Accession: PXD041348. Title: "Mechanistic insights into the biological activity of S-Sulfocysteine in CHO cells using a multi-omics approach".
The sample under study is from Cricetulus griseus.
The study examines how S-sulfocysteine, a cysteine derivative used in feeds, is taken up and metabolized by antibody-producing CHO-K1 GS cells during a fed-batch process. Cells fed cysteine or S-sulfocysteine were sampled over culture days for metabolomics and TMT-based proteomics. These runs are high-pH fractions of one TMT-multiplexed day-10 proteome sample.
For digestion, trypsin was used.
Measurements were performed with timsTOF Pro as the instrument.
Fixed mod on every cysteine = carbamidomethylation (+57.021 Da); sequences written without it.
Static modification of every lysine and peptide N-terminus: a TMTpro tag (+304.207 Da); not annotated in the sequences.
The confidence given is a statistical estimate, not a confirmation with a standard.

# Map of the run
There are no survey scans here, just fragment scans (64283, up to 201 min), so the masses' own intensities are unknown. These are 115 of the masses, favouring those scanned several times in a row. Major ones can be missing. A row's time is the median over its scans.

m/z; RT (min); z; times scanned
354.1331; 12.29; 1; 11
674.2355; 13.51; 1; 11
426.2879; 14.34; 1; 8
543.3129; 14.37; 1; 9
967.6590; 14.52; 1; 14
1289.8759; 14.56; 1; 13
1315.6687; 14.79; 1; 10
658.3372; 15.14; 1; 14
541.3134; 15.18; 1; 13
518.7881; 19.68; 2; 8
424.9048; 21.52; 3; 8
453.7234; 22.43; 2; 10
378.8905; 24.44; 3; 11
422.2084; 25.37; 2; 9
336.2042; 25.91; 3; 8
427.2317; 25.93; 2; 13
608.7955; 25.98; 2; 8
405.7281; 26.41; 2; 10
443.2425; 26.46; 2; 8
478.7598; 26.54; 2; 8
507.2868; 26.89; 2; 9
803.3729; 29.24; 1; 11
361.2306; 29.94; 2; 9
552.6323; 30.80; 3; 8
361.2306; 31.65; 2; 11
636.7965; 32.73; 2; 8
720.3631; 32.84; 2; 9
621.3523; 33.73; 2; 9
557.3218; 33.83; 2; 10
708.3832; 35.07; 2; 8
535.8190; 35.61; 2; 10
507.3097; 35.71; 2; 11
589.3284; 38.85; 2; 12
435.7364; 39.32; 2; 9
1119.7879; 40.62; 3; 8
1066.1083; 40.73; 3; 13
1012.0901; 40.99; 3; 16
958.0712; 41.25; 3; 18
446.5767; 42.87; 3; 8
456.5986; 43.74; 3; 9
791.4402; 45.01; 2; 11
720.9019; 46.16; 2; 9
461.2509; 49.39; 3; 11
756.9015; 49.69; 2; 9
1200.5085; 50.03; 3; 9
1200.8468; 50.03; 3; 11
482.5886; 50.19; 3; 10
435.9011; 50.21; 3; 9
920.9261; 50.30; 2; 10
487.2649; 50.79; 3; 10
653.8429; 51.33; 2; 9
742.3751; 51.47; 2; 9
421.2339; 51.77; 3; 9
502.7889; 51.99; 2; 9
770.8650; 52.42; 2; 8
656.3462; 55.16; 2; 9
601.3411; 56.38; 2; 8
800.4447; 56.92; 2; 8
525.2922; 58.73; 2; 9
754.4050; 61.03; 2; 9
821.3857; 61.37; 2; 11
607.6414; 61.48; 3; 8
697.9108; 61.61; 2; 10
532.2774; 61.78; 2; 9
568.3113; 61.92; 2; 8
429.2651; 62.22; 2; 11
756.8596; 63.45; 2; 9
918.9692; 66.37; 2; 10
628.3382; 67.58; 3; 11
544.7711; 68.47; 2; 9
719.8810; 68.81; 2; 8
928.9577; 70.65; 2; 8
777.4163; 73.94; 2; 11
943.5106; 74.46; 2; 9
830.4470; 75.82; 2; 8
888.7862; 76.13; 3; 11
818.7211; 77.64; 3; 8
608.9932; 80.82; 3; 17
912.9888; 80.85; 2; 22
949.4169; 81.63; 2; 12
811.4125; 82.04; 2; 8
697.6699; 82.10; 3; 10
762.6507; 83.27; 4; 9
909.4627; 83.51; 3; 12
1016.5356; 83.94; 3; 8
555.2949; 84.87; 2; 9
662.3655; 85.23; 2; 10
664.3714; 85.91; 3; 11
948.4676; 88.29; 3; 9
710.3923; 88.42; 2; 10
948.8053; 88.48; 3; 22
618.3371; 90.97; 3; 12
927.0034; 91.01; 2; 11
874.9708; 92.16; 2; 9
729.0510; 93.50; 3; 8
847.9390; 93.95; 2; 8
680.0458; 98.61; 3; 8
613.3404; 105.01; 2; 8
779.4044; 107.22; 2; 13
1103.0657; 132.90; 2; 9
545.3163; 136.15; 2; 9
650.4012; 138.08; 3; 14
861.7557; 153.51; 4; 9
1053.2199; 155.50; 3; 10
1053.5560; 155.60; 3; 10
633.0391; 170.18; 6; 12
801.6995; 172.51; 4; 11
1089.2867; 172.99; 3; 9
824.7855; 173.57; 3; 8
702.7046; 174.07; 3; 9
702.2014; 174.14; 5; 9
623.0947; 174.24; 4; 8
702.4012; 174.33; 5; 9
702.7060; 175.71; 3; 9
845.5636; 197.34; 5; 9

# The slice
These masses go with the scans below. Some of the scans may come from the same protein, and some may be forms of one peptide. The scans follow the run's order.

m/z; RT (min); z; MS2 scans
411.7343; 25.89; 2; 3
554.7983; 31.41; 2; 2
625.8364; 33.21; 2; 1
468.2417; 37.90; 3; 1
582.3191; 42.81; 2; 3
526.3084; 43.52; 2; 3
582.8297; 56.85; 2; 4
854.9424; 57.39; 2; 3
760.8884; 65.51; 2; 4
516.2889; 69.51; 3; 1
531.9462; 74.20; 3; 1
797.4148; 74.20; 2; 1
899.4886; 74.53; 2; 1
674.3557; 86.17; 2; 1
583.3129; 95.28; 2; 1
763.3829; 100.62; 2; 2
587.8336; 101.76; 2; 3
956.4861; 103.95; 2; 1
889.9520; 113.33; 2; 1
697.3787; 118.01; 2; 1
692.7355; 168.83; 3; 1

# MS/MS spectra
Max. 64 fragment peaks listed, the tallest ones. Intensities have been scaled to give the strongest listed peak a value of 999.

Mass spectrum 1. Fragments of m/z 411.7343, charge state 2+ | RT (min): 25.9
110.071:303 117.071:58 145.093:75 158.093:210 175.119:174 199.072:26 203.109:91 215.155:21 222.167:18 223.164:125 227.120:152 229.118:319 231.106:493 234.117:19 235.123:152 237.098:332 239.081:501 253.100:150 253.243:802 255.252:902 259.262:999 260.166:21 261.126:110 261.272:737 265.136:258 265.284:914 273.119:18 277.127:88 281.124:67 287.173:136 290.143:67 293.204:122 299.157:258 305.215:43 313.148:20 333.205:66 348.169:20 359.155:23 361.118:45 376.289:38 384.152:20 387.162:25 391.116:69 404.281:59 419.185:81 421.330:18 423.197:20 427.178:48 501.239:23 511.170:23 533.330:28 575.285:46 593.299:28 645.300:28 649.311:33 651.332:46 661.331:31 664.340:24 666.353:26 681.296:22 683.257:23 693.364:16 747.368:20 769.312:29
Putative peptide: unknown

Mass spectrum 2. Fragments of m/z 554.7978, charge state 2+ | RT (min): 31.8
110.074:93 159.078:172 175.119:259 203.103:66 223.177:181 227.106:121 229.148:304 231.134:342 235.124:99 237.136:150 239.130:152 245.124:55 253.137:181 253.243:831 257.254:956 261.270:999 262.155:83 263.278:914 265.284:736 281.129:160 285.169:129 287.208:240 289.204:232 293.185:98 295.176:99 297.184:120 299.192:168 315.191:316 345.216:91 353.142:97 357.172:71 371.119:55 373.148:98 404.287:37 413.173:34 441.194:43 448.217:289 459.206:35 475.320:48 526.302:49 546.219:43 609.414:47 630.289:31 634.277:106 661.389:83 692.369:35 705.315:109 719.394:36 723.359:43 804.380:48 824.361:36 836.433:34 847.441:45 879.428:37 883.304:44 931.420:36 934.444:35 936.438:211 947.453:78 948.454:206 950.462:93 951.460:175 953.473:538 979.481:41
Putative peptide: VAADGESR [very likely, 90%]
Source protein: Protein bicaudal D homolog 2 isoform X2 (Bicd2, A0A9J7FT12)
Peak labels: [(175.119, "y1 +R"), (262.155, "y2 +S"), (448.217, "y4 +GE"), (634.277, "y6 +AD"), (705.315, "y7 +A"), (404.287, "b1 +V"), (475.320, "b2 +A"), (661.389, "b4 +AD"), (847.441, "b6 +GE"), (245.124, "y2-NH3"), (546.219, "y5-NH3")]

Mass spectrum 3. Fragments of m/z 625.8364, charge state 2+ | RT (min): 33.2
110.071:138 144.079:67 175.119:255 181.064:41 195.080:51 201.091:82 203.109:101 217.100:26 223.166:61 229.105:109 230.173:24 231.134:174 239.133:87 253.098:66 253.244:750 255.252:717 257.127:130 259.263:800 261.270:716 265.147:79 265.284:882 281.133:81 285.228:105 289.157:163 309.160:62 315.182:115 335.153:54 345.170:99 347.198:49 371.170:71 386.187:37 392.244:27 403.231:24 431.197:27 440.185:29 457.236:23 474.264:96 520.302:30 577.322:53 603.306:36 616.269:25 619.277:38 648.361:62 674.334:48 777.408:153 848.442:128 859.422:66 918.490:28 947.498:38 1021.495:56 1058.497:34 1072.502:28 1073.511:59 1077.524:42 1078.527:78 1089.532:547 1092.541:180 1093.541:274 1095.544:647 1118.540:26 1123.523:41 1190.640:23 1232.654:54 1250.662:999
Putative peptide: SQGAEAVER [very likely, 90%]
Source protein: DNA-directed RNA polymerase subunit (Polr1a, A0A9J7GIK1)
Peak labels: [(175.119, "y1 +R"), (403.231, "y3 +VE"), (474.264, "y4 +A"), (603.306, "y5 +E"), (674.334, "y6 +A"), (859.422, "y8 +QG"), (392.244, "b1 +S"), (520.302, "b2 +Q"), (577.322, "b3 +G"), (648.361, "b4 +A"), (777.408, "b5 +E"), (848.442, "b6 +A"), (947.498, "b7 +V"), (457.236, "y4-NH3"), (1250.662, "p")]

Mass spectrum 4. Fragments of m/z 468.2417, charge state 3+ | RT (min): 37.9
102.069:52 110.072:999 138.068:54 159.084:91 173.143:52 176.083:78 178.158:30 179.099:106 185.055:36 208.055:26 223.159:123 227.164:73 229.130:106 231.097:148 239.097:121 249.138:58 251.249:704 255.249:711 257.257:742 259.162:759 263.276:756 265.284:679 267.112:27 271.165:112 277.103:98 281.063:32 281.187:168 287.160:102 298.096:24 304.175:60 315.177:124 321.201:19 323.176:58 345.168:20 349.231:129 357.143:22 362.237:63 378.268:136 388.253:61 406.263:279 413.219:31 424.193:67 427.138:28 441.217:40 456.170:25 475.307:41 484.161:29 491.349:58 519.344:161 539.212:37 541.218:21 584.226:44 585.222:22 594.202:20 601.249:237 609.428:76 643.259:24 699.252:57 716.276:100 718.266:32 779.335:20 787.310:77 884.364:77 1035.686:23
Putative peptide: TLPADCHER [near certain, 99%]
Source protein: Patatin-like phospholipase domain-containing protein 2 (Pnpla2, G3I3H3)
Peak labels: [(441.217, "y3 +HER"), (601.249, "y4 +C"), (716.276, "y5 +D"), (787.310, "y6 +A"), (884.364, "y7 +P"), (406.263, "b1 +T"), (519.344, "b2 +L"), (424.193, "y3-NH3"), (584.226, "y4-NH3"), (699.252, "y5-NH3"), (378.268, "a1"), (491.349, "a2"), (427.138, "int(CHE)"), (484.161, "int(ADCH)"), (110.072, "imm. H")]

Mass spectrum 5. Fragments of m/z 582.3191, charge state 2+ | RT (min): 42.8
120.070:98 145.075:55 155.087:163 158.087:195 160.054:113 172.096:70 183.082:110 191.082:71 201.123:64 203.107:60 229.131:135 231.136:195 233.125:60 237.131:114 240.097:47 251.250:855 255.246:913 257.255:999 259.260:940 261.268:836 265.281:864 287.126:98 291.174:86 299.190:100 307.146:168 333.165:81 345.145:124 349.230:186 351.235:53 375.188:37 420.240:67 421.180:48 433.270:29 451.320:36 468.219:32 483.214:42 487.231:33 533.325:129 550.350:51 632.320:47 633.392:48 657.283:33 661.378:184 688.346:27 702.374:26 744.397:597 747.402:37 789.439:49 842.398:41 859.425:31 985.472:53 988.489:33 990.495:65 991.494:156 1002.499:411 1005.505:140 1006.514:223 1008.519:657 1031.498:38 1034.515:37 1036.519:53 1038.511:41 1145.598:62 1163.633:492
Putative peptide: DLQQAER [long shot, 30%]; else anything else [likely, 70%]
Source protein: Lysophospholipase-like protein 1 (Lyplal1, A0A8C2QJB4), if the peptide is right
Peak labels: [(744.397, "y6"), (420.240, "b1 +D"), (533.325, "b2 +L"), (661.378, "b3 +Q"), (789.439, "b4 +Q"), (633.392, "a3"), (1163.633, "p")]

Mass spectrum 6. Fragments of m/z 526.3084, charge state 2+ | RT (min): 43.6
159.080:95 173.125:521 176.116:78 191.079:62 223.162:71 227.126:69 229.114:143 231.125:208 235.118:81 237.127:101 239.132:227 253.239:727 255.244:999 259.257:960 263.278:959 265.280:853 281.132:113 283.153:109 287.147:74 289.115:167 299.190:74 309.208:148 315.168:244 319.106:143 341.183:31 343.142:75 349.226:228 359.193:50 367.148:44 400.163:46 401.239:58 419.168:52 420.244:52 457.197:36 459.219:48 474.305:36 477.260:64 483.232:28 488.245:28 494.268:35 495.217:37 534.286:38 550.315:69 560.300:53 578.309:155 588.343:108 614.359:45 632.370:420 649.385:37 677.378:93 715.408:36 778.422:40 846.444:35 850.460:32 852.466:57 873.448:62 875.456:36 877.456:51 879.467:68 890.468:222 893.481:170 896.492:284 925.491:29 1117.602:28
Putative peptide: DGTVTVR [very likely, 90%]
Source protein: Filamin, alpha (Flna, A0A8C2LZW1)
Peak labels: [(474.305, "y4"), (632.370, "y6 +GT"), (420.244, "b1 +D"), (477.260, "b2 +G"), (578.309, "b3 +T"), (677.378, "b4 +V"), (778.422, "b5 +T"), (614.359, "y6-H2O"), (560.300, "b3-H2O"), (550.315, "a3"), (649.385, "a4")]

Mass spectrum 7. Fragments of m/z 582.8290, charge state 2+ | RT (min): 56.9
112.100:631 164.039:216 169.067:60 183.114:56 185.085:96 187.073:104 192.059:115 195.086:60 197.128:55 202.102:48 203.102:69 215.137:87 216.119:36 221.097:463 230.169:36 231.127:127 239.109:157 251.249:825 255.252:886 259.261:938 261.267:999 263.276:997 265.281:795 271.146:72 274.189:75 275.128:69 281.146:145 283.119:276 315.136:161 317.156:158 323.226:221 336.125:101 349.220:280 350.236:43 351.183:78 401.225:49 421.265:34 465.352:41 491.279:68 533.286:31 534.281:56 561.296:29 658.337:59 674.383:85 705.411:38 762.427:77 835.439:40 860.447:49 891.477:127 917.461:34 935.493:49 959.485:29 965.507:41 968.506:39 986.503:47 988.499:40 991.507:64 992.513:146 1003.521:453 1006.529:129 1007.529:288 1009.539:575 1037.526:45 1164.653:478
Putative peptide: GELTGEVR [toss-up, 45%]; else GEITGEVR [toss-up, 45%]
The I/L forms fit the peaks equally well.
Source protein: Filamin, alpha (Flna, A0A8C2LZW1)
Peak labels (top candidate): [(274.189, "y2 +VR"), (561.296, "y5 +TGE"), (674.383, "y6 +L"), (491.279, "b2 +GE"), (705.411, "b4 +LT"), (762.427, "b5 +G"), (891.477, "b6 +E"), (1164.653, "p")]

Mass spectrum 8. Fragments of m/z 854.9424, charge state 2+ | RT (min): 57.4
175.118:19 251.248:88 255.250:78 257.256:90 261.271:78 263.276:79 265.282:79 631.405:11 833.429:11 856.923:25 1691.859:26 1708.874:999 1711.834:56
Putative peptide: NVLTNTQSENER [toss-up, 60%]; else anything else [toss-up, 40%]
Source protein: Protein bicaudal D homolog 2 isoform X2 (Bicd2, A0A9J7FT12), if the peptide is right
Peak labels: [(175.118, "y1 +R"), (631.405, "b3 +NVL"), (1708.874, "p")]

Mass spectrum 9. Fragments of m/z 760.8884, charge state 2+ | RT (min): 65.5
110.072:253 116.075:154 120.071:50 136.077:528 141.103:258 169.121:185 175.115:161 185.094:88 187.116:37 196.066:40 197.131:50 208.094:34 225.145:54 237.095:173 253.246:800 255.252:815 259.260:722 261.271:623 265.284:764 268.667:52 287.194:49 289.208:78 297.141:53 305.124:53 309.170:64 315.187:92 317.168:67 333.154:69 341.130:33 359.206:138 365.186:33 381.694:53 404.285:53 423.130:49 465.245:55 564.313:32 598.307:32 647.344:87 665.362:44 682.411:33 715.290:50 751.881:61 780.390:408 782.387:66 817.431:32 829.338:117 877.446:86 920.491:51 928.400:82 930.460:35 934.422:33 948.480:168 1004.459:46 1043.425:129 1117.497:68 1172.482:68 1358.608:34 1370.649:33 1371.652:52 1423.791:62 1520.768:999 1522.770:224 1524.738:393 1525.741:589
Putative peptide: VPVTEGCDPSR [toss-up, 60%]; else anything else [toss-up, 40%]
Source protein: Filamin, alpha (Flna, A0A8C2LZW1), if the peptide is right
Peak labels: [(359.206, "y3 +PSR"), (1117.497, "y10"), (404.285, "b1 +V"), (751.881, "p-H2O 2+"), (1520.768, "p")]
Another precursor seems to contribute: CVTDPAYEDVNNCHER, charge 3, m/z 761.67; its peaks: b2 564.313, b3 665.362, y5 715.290, b4 780.390, y6 829.338, b5 877.446, y7 928.400, b6 948.480, y9 1172.482

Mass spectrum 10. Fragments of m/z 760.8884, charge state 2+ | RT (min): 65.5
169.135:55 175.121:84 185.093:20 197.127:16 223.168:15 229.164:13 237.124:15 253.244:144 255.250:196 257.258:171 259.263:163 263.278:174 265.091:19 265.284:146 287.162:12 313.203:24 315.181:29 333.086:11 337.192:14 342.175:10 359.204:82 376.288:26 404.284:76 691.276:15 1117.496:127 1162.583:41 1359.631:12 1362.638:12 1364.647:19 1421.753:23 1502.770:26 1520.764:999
Putative peptide: VPVTEGCDPSR [very likely, 90%]
Source protein: Filamin, alpha (Flna, A0A8C2LZW1)
Peak labels: [(175.121, "y1 +R"), (359.204, "y3 +PS"), (691.276, "y6 +GCD"), (1117.496, "y10"), (404.284, "b1 +V"), (1162.583, "b8"), (342.175, "y3-NH3"), (376.288, "a1"), (1520.764, "p")]

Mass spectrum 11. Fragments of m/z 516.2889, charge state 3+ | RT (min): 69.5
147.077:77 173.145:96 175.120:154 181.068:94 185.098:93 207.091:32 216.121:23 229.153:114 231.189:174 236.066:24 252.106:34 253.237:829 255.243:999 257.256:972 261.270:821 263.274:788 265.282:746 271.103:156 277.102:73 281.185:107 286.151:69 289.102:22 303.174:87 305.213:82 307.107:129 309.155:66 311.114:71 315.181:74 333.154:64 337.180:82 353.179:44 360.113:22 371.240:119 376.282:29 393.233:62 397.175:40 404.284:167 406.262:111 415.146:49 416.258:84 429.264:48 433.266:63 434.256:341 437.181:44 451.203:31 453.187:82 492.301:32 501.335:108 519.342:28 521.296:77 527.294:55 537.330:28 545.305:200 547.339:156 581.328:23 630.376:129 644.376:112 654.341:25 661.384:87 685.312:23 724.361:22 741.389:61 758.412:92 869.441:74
Putative peptide: EINQNVEIQR [near certain, 99%]
Source protein: Protein bicaudal D homolog 2 isoform X2 (Bicd2, A0A9J7FT12)
Peak labels: [(175.120, "y1 +R"), (303.174, "y2 +Q"), (416.258, "y3 +I"), (545.305, "y4 +E"), (644.376, "y5 +V"), (758.412, "y6 +N"), (434.256, "b1 +E"), (547.339, "b2 +I"), (661.384, "b3 +N"), (286.151, "y2-NH3"), (527.294, "y4-H2O"), (741.389, "y6-NH3"), (869.441, "y7-NH3"), (406.262, "a1"), (519.342, "a2"), (305.213, "intact tag")]

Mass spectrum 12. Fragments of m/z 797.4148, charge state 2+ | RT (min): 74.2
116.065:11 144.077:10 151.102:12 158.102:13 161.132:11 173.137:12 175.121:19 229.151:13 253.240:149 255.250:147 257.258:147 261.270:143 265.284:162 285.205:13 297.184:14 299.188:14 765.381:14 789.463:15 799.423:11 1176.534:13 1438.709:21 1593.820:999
Putative peptide: IIEESTQCGPR [very likely, 90%]
Source protein: DNA-directed RNA polymerase subunit (Polr1a, A0A9J7GIK1)
Peak labels: [(175.121, "y1 +R"), (1176.534, "y10"), (789.463, "b4"), (1593.820, "p")]

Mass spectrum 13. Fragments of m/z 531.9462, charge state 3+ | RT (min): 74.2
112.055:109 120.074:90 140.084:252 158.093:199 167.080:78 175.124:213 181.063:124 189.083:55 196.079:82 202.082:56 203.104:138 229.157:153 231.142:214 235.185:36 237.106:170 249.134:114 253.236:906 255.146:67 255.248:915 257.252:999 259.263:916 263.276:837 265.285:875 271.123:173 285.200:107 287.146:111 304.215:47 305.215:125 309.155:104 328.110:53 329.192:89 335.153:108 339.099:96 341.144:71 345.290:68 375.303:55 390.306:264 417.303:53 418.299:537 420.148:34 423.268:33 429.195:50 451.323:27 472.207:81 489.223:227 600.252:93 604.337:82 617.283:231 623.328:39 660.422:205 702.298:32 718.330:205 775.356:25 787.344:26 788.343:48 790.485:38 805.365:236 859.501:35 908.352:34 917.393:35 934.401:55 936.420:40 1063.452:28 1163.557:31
Putative peptide: IIEESTQCGPR [near certain, 99%]
Source protein: DNA-directed RNA polymerase subunit (Polr1a, A0A9J7GIK1)
Peak labels: [(329.192, "y3 +GPR"), (489.223, "y4 +C"), (617.283, "y5 +Q"), (718.330, "y6 +T"), (805.365, "y7 +S"), (934.401, "y8 +E"), (1063.452, "y9 +E"), (418.299, "b1 +I"), (660.422, "b3 +IE"), (158.093, "y1-NH3"), (255.146, "y2-NH3"), (600.252, "y5-NH3"), (787.344, "y7-H2O"), (788.343, "y7-NH3"), (917.393, "y8-NH3"), (390.306, "a1"), (305.215, "intact tag")]

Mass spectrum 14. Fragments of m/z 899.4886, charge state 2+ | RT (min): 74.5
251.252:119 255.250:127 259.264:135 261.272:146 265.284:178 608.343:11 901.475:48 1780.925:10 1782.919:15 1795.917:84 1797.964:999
Putative peptide: NEGCPVDATVK [toss-up, 60%]; else anything else [toss-up, 40%]
Source protein: Filamin, alpha (Flna, A0A8C2LZW1), if the peptide is right
Peak labels: [(1797.964, "p")]

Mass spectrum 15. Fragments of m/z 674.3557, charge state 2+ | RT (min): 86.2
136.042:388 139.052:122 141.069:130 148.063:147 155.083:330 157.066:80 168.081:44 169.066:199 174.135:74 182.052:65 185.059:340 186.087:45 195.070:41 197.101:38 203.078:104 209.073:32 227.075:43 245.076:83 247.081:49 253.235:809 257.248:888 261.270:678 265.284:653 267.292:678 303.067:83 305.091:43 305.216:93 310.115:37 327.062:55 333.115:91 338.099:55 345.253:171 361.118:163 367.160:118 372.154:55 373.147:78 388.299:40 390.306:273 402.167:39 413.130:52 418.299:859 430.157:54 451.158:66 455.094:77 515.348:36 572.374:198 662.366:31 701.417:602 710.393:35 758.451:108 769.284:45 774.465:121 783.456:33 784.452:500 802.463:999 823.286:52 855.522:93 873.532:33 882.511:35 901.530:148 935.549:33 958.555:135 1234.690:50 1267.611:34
Putative peptide: LPGETVGQNE [near certain, 99%]
Source protein: Lysophospholipase-like protein 1 (Lyplal1, A0A8C2QJB4)
Peak labels: [(148.063, "y1 +E"), (418.299, "b1 +L"), (515.348, "b2 +P"), (572.374, "b3 +G"), (701.417, "b4 +E"), (802.463, "b5 +T"), (901.530, "b6 +V"), (958.555, "b7 +G"), (245.076, "y2-NH3"), (372.154, "y3-H2O"), (430.157, "y4-NH3"), (784.452, "b5-H2O"), (390.306, "a1"), (774.465, "a5"), (873.532, "a6"), (305.216, "intact tag")]

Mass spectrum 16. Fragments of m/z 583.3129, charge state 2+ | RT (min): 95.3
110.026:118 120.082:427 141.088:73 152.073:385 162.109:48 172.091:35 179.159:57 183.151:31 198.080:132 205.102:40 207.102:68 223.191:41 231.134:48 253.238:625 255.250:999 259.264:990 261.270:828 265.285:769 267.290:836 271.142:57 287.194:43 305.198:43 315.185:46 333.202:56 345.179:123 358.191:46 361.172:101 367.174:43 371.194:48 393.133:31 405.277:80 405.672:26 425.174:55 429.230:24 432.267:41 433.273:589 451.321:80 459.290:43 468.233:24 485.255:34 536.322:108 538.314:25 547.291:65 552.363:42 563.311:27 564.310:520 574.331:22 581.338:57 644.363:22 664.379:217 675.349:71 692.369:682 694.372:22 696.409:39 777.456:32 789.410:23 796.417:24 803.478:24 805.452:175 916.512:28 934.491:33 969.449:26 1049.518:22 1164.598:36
Putative peptide: QMQLENV [very likely, 90%]
Source protein: Filamin, alpha (Flna, A0A8C2LZW1)
Peak labels: [(361.172, "y3 +ENV"), (433.273, "b1 +Q"), (564.310, "b2 +M"), (692.369, "b3 +Q"), (805.452, "b4 +L"), (934.491, "b5 +E"), (547.291, "b2-NH3"), (675.349, "b3-NH3"), (405.277, "a1"), (536.322, "a2"), (664.379, "a3"), (777.456, "a4")]

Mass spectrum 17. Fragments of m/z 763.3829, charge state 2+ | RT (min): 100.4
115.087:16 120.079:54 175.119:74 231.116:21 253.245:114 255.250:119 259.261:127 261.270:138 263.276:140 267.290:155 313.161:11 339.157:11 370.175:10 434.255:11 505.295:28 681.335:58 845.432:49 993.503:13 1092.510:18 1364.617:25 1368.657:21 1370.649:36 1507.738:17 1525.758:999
Putative peptide: EAPQDFFPDR [very likely, 90%]
Source protein: Filamin, alpha (Flna, A0A8C2LZW1)
Peak labels: [(175.119, "y1 +R"), (681.335, "y5"), (1092.510, "y9"), (434.255, "b1 +E"), (505.295, "b2 +A"), (845.432, "b5 +PQD"), (370.175, "y3-NH3"), (1525.758, "p"), (120.079, "imm. F")]

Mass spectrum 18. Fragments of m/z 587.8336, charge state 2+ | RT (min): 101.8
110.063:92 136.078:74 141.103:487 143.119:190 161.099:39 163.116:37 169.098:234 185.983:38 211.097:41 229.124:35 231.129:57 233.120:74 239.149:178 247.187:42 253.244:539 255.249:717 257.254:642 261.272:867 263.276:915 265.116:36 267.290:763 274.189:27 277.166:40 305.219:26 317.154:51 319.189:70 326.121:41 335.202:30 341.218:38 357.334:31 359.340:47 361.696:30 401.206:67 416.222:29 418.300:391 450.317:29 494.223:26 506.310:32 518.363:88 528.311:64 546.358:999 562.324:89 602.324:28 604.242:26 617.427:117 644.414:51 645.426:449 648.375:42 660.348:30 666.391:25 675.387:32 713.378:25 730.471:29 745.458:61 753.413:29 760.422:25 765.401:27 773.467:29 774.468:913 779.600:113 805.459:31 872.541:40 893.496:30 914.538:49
Putative peptide: LQVEPAVD [very likely, 85%]; else anything else [long shot, 15%]
Source protein: Filamin, alpha (Flna, A0A8C2LZW1)
Peak labels: [(401.206, "y4"), (418.300, "b1 +L"), (546.358, "b2 +Q"), (645.426, "b3 +V"), (774.468, "b4 +E"), (518.363, "a2"), (617.427, "a3")]

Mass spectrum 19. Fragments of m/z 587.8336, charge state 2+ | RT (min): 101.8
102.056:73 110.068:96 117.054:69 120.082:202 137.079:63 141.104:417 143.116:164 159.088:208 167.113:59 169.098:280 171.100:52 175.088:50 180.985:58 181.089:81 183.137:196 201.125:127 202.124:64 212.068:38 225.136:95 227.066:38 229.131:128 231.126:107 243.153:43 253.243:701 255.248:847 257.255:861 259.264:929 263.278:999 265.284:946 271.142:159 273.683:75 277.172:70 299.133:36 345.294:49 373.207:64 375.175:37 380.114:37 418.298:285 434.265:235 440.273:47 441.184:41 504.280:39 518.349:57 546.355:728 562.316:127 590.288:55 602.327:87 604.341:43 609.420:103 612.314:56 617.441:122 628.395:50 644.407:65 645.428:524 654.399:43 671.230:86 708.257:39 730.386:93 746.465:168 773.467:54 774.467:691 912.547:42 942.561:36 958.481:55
The same precursor as scan 18 and at about the same time. The peaks in common include scan 18's b1, b2, b3 and b4.
Putative peptide: LQVEPAVD [very likely, 95%]
Source protein: Filamin, alpha (Flna, A0A8C2LZW1)
Peak labels: [(418.298, "b1 +L"), (546.355, "b2 +Q"), (645.428, "b3 +V"), (774.467, "b4 +E"), (942.561, "b6 +PA"), (628.395, "b3-NH3"), (617.441, "a3"), (102.056, "imm. E")]

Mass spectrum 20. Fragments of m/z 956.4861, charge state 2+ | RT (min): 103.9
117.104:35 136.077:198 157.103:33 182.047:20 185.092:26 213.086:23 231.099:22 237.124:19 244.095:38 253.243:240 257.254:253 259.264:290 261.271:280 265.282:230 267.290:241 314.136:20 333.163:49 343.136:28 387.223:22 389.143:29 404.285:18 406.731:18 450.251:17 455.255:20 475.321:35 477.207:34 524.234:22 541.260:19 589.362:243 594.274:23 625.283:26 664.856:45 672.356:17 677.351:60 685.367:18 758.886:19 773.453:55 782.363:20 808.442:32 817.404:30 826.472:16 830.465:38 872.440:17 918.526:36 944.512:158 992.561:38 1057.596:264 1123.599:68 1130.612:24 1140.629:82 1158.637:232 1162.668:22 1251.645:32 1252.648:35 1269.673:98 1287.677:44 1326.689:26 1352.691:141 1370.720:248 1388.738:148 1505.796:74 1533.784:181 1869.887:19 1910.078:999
Putative peptide: VANPSGNLTETYVQD [near certain, 99%]
Source protein: Filamin, alpha (Flna, A0A8C2LZW1)
Peak labels: [(524.234, "y4"), (625.283, "y5 +T"), (404.285, "b1 +V"), (475.321, "b2 +A"), (589.362, "b3 +N"), (773.453, "b5 +PS"), (830.465, "b6 +G"), (944.512, "b7 +N"), (1057.596, "b8 +L"), (1158.637, "b9 +T"), (1287.677, "b10 +E"), (1388.738, "b11 +T"), (244.095, "y2-H2O"), (1140.629, "b9-H2O"), (1269.673, "b10-H2O"), (1370.720, "b11-H2O"), (1533.784, "b12-H2O"), (136.077, "imm. Y")]

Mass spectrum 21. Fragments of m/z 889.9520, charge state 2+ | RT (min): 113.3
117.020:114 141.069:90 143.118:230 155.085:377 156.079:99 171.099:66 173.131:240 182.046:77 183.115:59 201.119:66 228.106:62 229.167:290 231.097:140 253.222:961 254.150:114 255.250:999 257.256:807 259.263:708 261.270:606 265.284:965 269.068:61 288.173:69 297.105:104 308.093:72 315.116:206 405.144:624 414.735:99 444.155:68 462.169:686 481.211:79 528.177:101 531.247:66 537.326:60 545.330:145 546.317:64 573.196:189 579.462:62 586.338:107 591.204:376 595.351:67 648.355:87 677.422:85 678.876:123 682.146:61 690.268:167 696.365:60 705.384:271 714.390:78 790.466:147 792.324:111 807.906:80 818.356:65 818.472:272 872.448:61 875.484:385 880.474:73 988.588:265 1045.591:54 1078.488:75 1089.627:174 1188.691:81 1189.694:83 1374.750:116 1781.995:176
Putative peptide: GAGTGGLGLTVEGPCE [near certain, 99%]
Source protein: Filamin, alpha (Flna, A0A8C2LZW1)
Peak labels: [(308.093, "y2 +CE"), (405.144, "y3 +P"), (462.169, "y4 +G"), (591.204, "y5 +E"), (690.268, "y6 +V"), (648.355, "b5"), (705.384, "b6 +G"), (818.472, "b7 +L"), (875.484, "b8 +G"), (988.588, "b9 +L"), (1089.627, "b10 +T"), (1188.691, "b11 +V"), (1374.750, "b13 +EG"), (444.155, "y4-H2O"), (573.196, "y5-H2O"), (1189.694, "b11 13C")]

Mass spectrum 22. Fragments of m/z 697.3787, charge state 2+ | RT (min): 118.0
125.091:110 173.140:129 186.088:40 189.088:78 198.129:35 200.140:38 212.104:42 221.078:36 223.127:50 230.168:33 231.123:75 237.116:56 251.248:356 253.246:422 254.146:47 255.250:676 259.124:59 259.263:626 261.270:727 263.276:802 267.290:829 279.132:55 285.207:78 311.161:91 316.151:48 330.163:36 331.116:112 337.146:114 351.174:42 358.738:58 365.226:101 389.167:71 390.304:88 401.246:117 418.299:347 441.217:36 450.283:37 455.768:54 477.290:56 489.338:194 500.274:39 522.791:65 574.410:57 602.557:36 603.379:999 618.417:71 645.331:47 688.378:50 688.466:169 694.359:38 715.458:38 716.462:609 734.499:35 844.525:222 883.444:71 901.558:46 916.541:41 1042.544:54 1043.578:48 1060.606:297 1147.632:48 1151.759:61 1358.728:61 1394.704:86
Putative peptide: IANLQTDLSD [near certain, 99%]
Source protein: Filamin, alpha (Flna, A0A8C2LZW1)
Peak labels: [(221.078, "y2 +SD"), (418.299, "b1 +I"), (489.338, "b2 +A"), (603.379, "b3 +N"), (716.462, "b4 +L"), (844.525, "b5 +Q"), (1060.606, "b7 +TD"), (316.151, "y3-H2O"), (1043.578, "b7-NH3"), (390.304, "a1"), (688.466, "a4"), (688.378, "p-H2O 2+")]

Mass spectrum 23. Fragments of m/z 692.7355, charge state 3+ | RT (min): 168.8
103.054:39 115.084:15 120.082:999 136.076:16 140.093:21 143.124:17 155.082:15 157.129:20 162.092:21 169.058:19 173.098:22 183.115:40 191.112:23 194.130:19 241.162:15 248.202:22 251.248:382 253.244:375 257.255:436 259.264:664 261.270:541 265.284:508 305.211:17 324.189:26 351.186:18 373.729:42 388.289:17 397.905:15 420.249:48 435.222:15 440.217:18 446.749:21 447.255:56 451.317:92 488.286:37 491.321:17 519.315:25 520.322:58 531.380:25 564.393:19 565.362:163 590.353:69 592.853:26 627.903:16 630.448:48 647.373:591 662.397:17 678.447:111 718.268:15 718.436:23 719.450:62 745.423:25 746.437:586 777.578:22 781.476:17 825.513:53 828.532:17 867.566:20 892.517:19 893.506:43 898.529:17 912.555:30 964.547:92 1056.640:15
Putative peptide: DVAGVFALSSFLNK [near certain, 99%]
Source protein: Lysophospholipase-like protein 1 (Lyplal1, A0A8C2QJB4)
Peak labels: [(451.317, "y1 +K"), (565.362, "y2 +N"), (678.447, "y3 +L"), (825.513, "y4 +F"), (912.555, "y5 +S"), (420.249, "b1 +D"), (519.315, "b2 +V"), (590.353, "b3 +A"), (647.373, "b4 +G"), (746.437, "b5 +V"), (893.506, "b6 +F"), (964.547, "b7 +A"), (491.321, "a2"), (435.222, "int(LSSF)"), (120.082, "imm. F")]

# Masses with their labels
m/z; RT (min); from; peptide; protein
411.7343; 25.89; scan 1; unknown; -
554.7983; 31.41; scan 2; VAADGESR; Bicd2
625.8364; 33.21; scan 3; SQGAEAVER; Polr1a
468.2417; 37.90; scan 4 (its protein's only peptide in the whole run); TLPADCHER; Pnpla2 (rests on one peptide)
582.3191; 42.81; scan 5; DLQQAER (only a guess); Lyplal1, if the peptide is right
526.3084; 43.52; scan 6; DGTVTVR; Flna
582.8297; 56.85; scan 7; GELTGEVR (I or L uncertain); Flna
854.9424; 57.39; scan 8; NVLTNTQSENER (uncertain); Bicd2, if the peptide is right
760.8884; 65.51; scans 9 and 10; VPVTEGCDPSR; Flna
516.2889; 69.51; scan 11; EINQNVEIQR; Bicd2
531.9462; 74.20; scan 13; IIEESTQCGPR; Polr1a
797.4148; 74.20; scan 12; IIEESTQCGPR; Polr1a
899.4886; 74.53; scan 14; NEGCPVDATVK (uncertain); Flna, if the peptide is right
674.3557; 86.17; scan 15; LPGETVGQNE; Lyplal1
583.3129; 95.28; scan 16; QMQLENV; Flna
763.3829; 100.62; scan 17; EAPQDFFPDR; Flna
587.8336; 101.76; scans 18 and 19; LQVEPAVD; Flna
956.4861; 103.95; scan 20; VANPSGNLTETYVQD; Flna
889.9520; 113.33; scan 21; GAGTGGLGLTVEGPCE; Flna
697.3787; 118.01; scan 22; IANLQTDLSD; Flna
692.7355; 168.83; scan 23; DVAGVFALSSFLNK; Lyplal1

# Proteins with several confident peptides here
- Scans 2 and 11: 2 peptides of Protein bicaudal D homolog 2 isoform X2 (Bicd2, A0A9J7FT12). These scans cover residues 92-99 and 151-160 of its 851 residues. Scan 8 may belong here too.
- Scans 3, 12 and 13: 2 peptides of DNA-directed RNA polymerase subunit (Polr1a, A0A9J7GIK1). These scans cover residues 822-832 and 1490-1498 of its 1718 residues.
- Scans 6, 7, 10, 16, 17, 18, 19, 20, 21 and 22: 9 peptides of Filamin, alpha (Flna, A0A8C2LZW1). These scans cover residues 64-73, 101-107, 665-674, 1094-1109, 1247-1254, 1297-1311, 1347-1357, 1802-1809 and 1825-1831 of its 2647 residues. Scans 9 and 14 may belong here too.
- Scans 15 and 23: 2 peptides of Lysophospholipase-like protein 1 (Lyplal1, A0A8C2QJB4). These scans cover residues 141-154 and 230-239 of its 239 residues. Scan 5 may belong here too.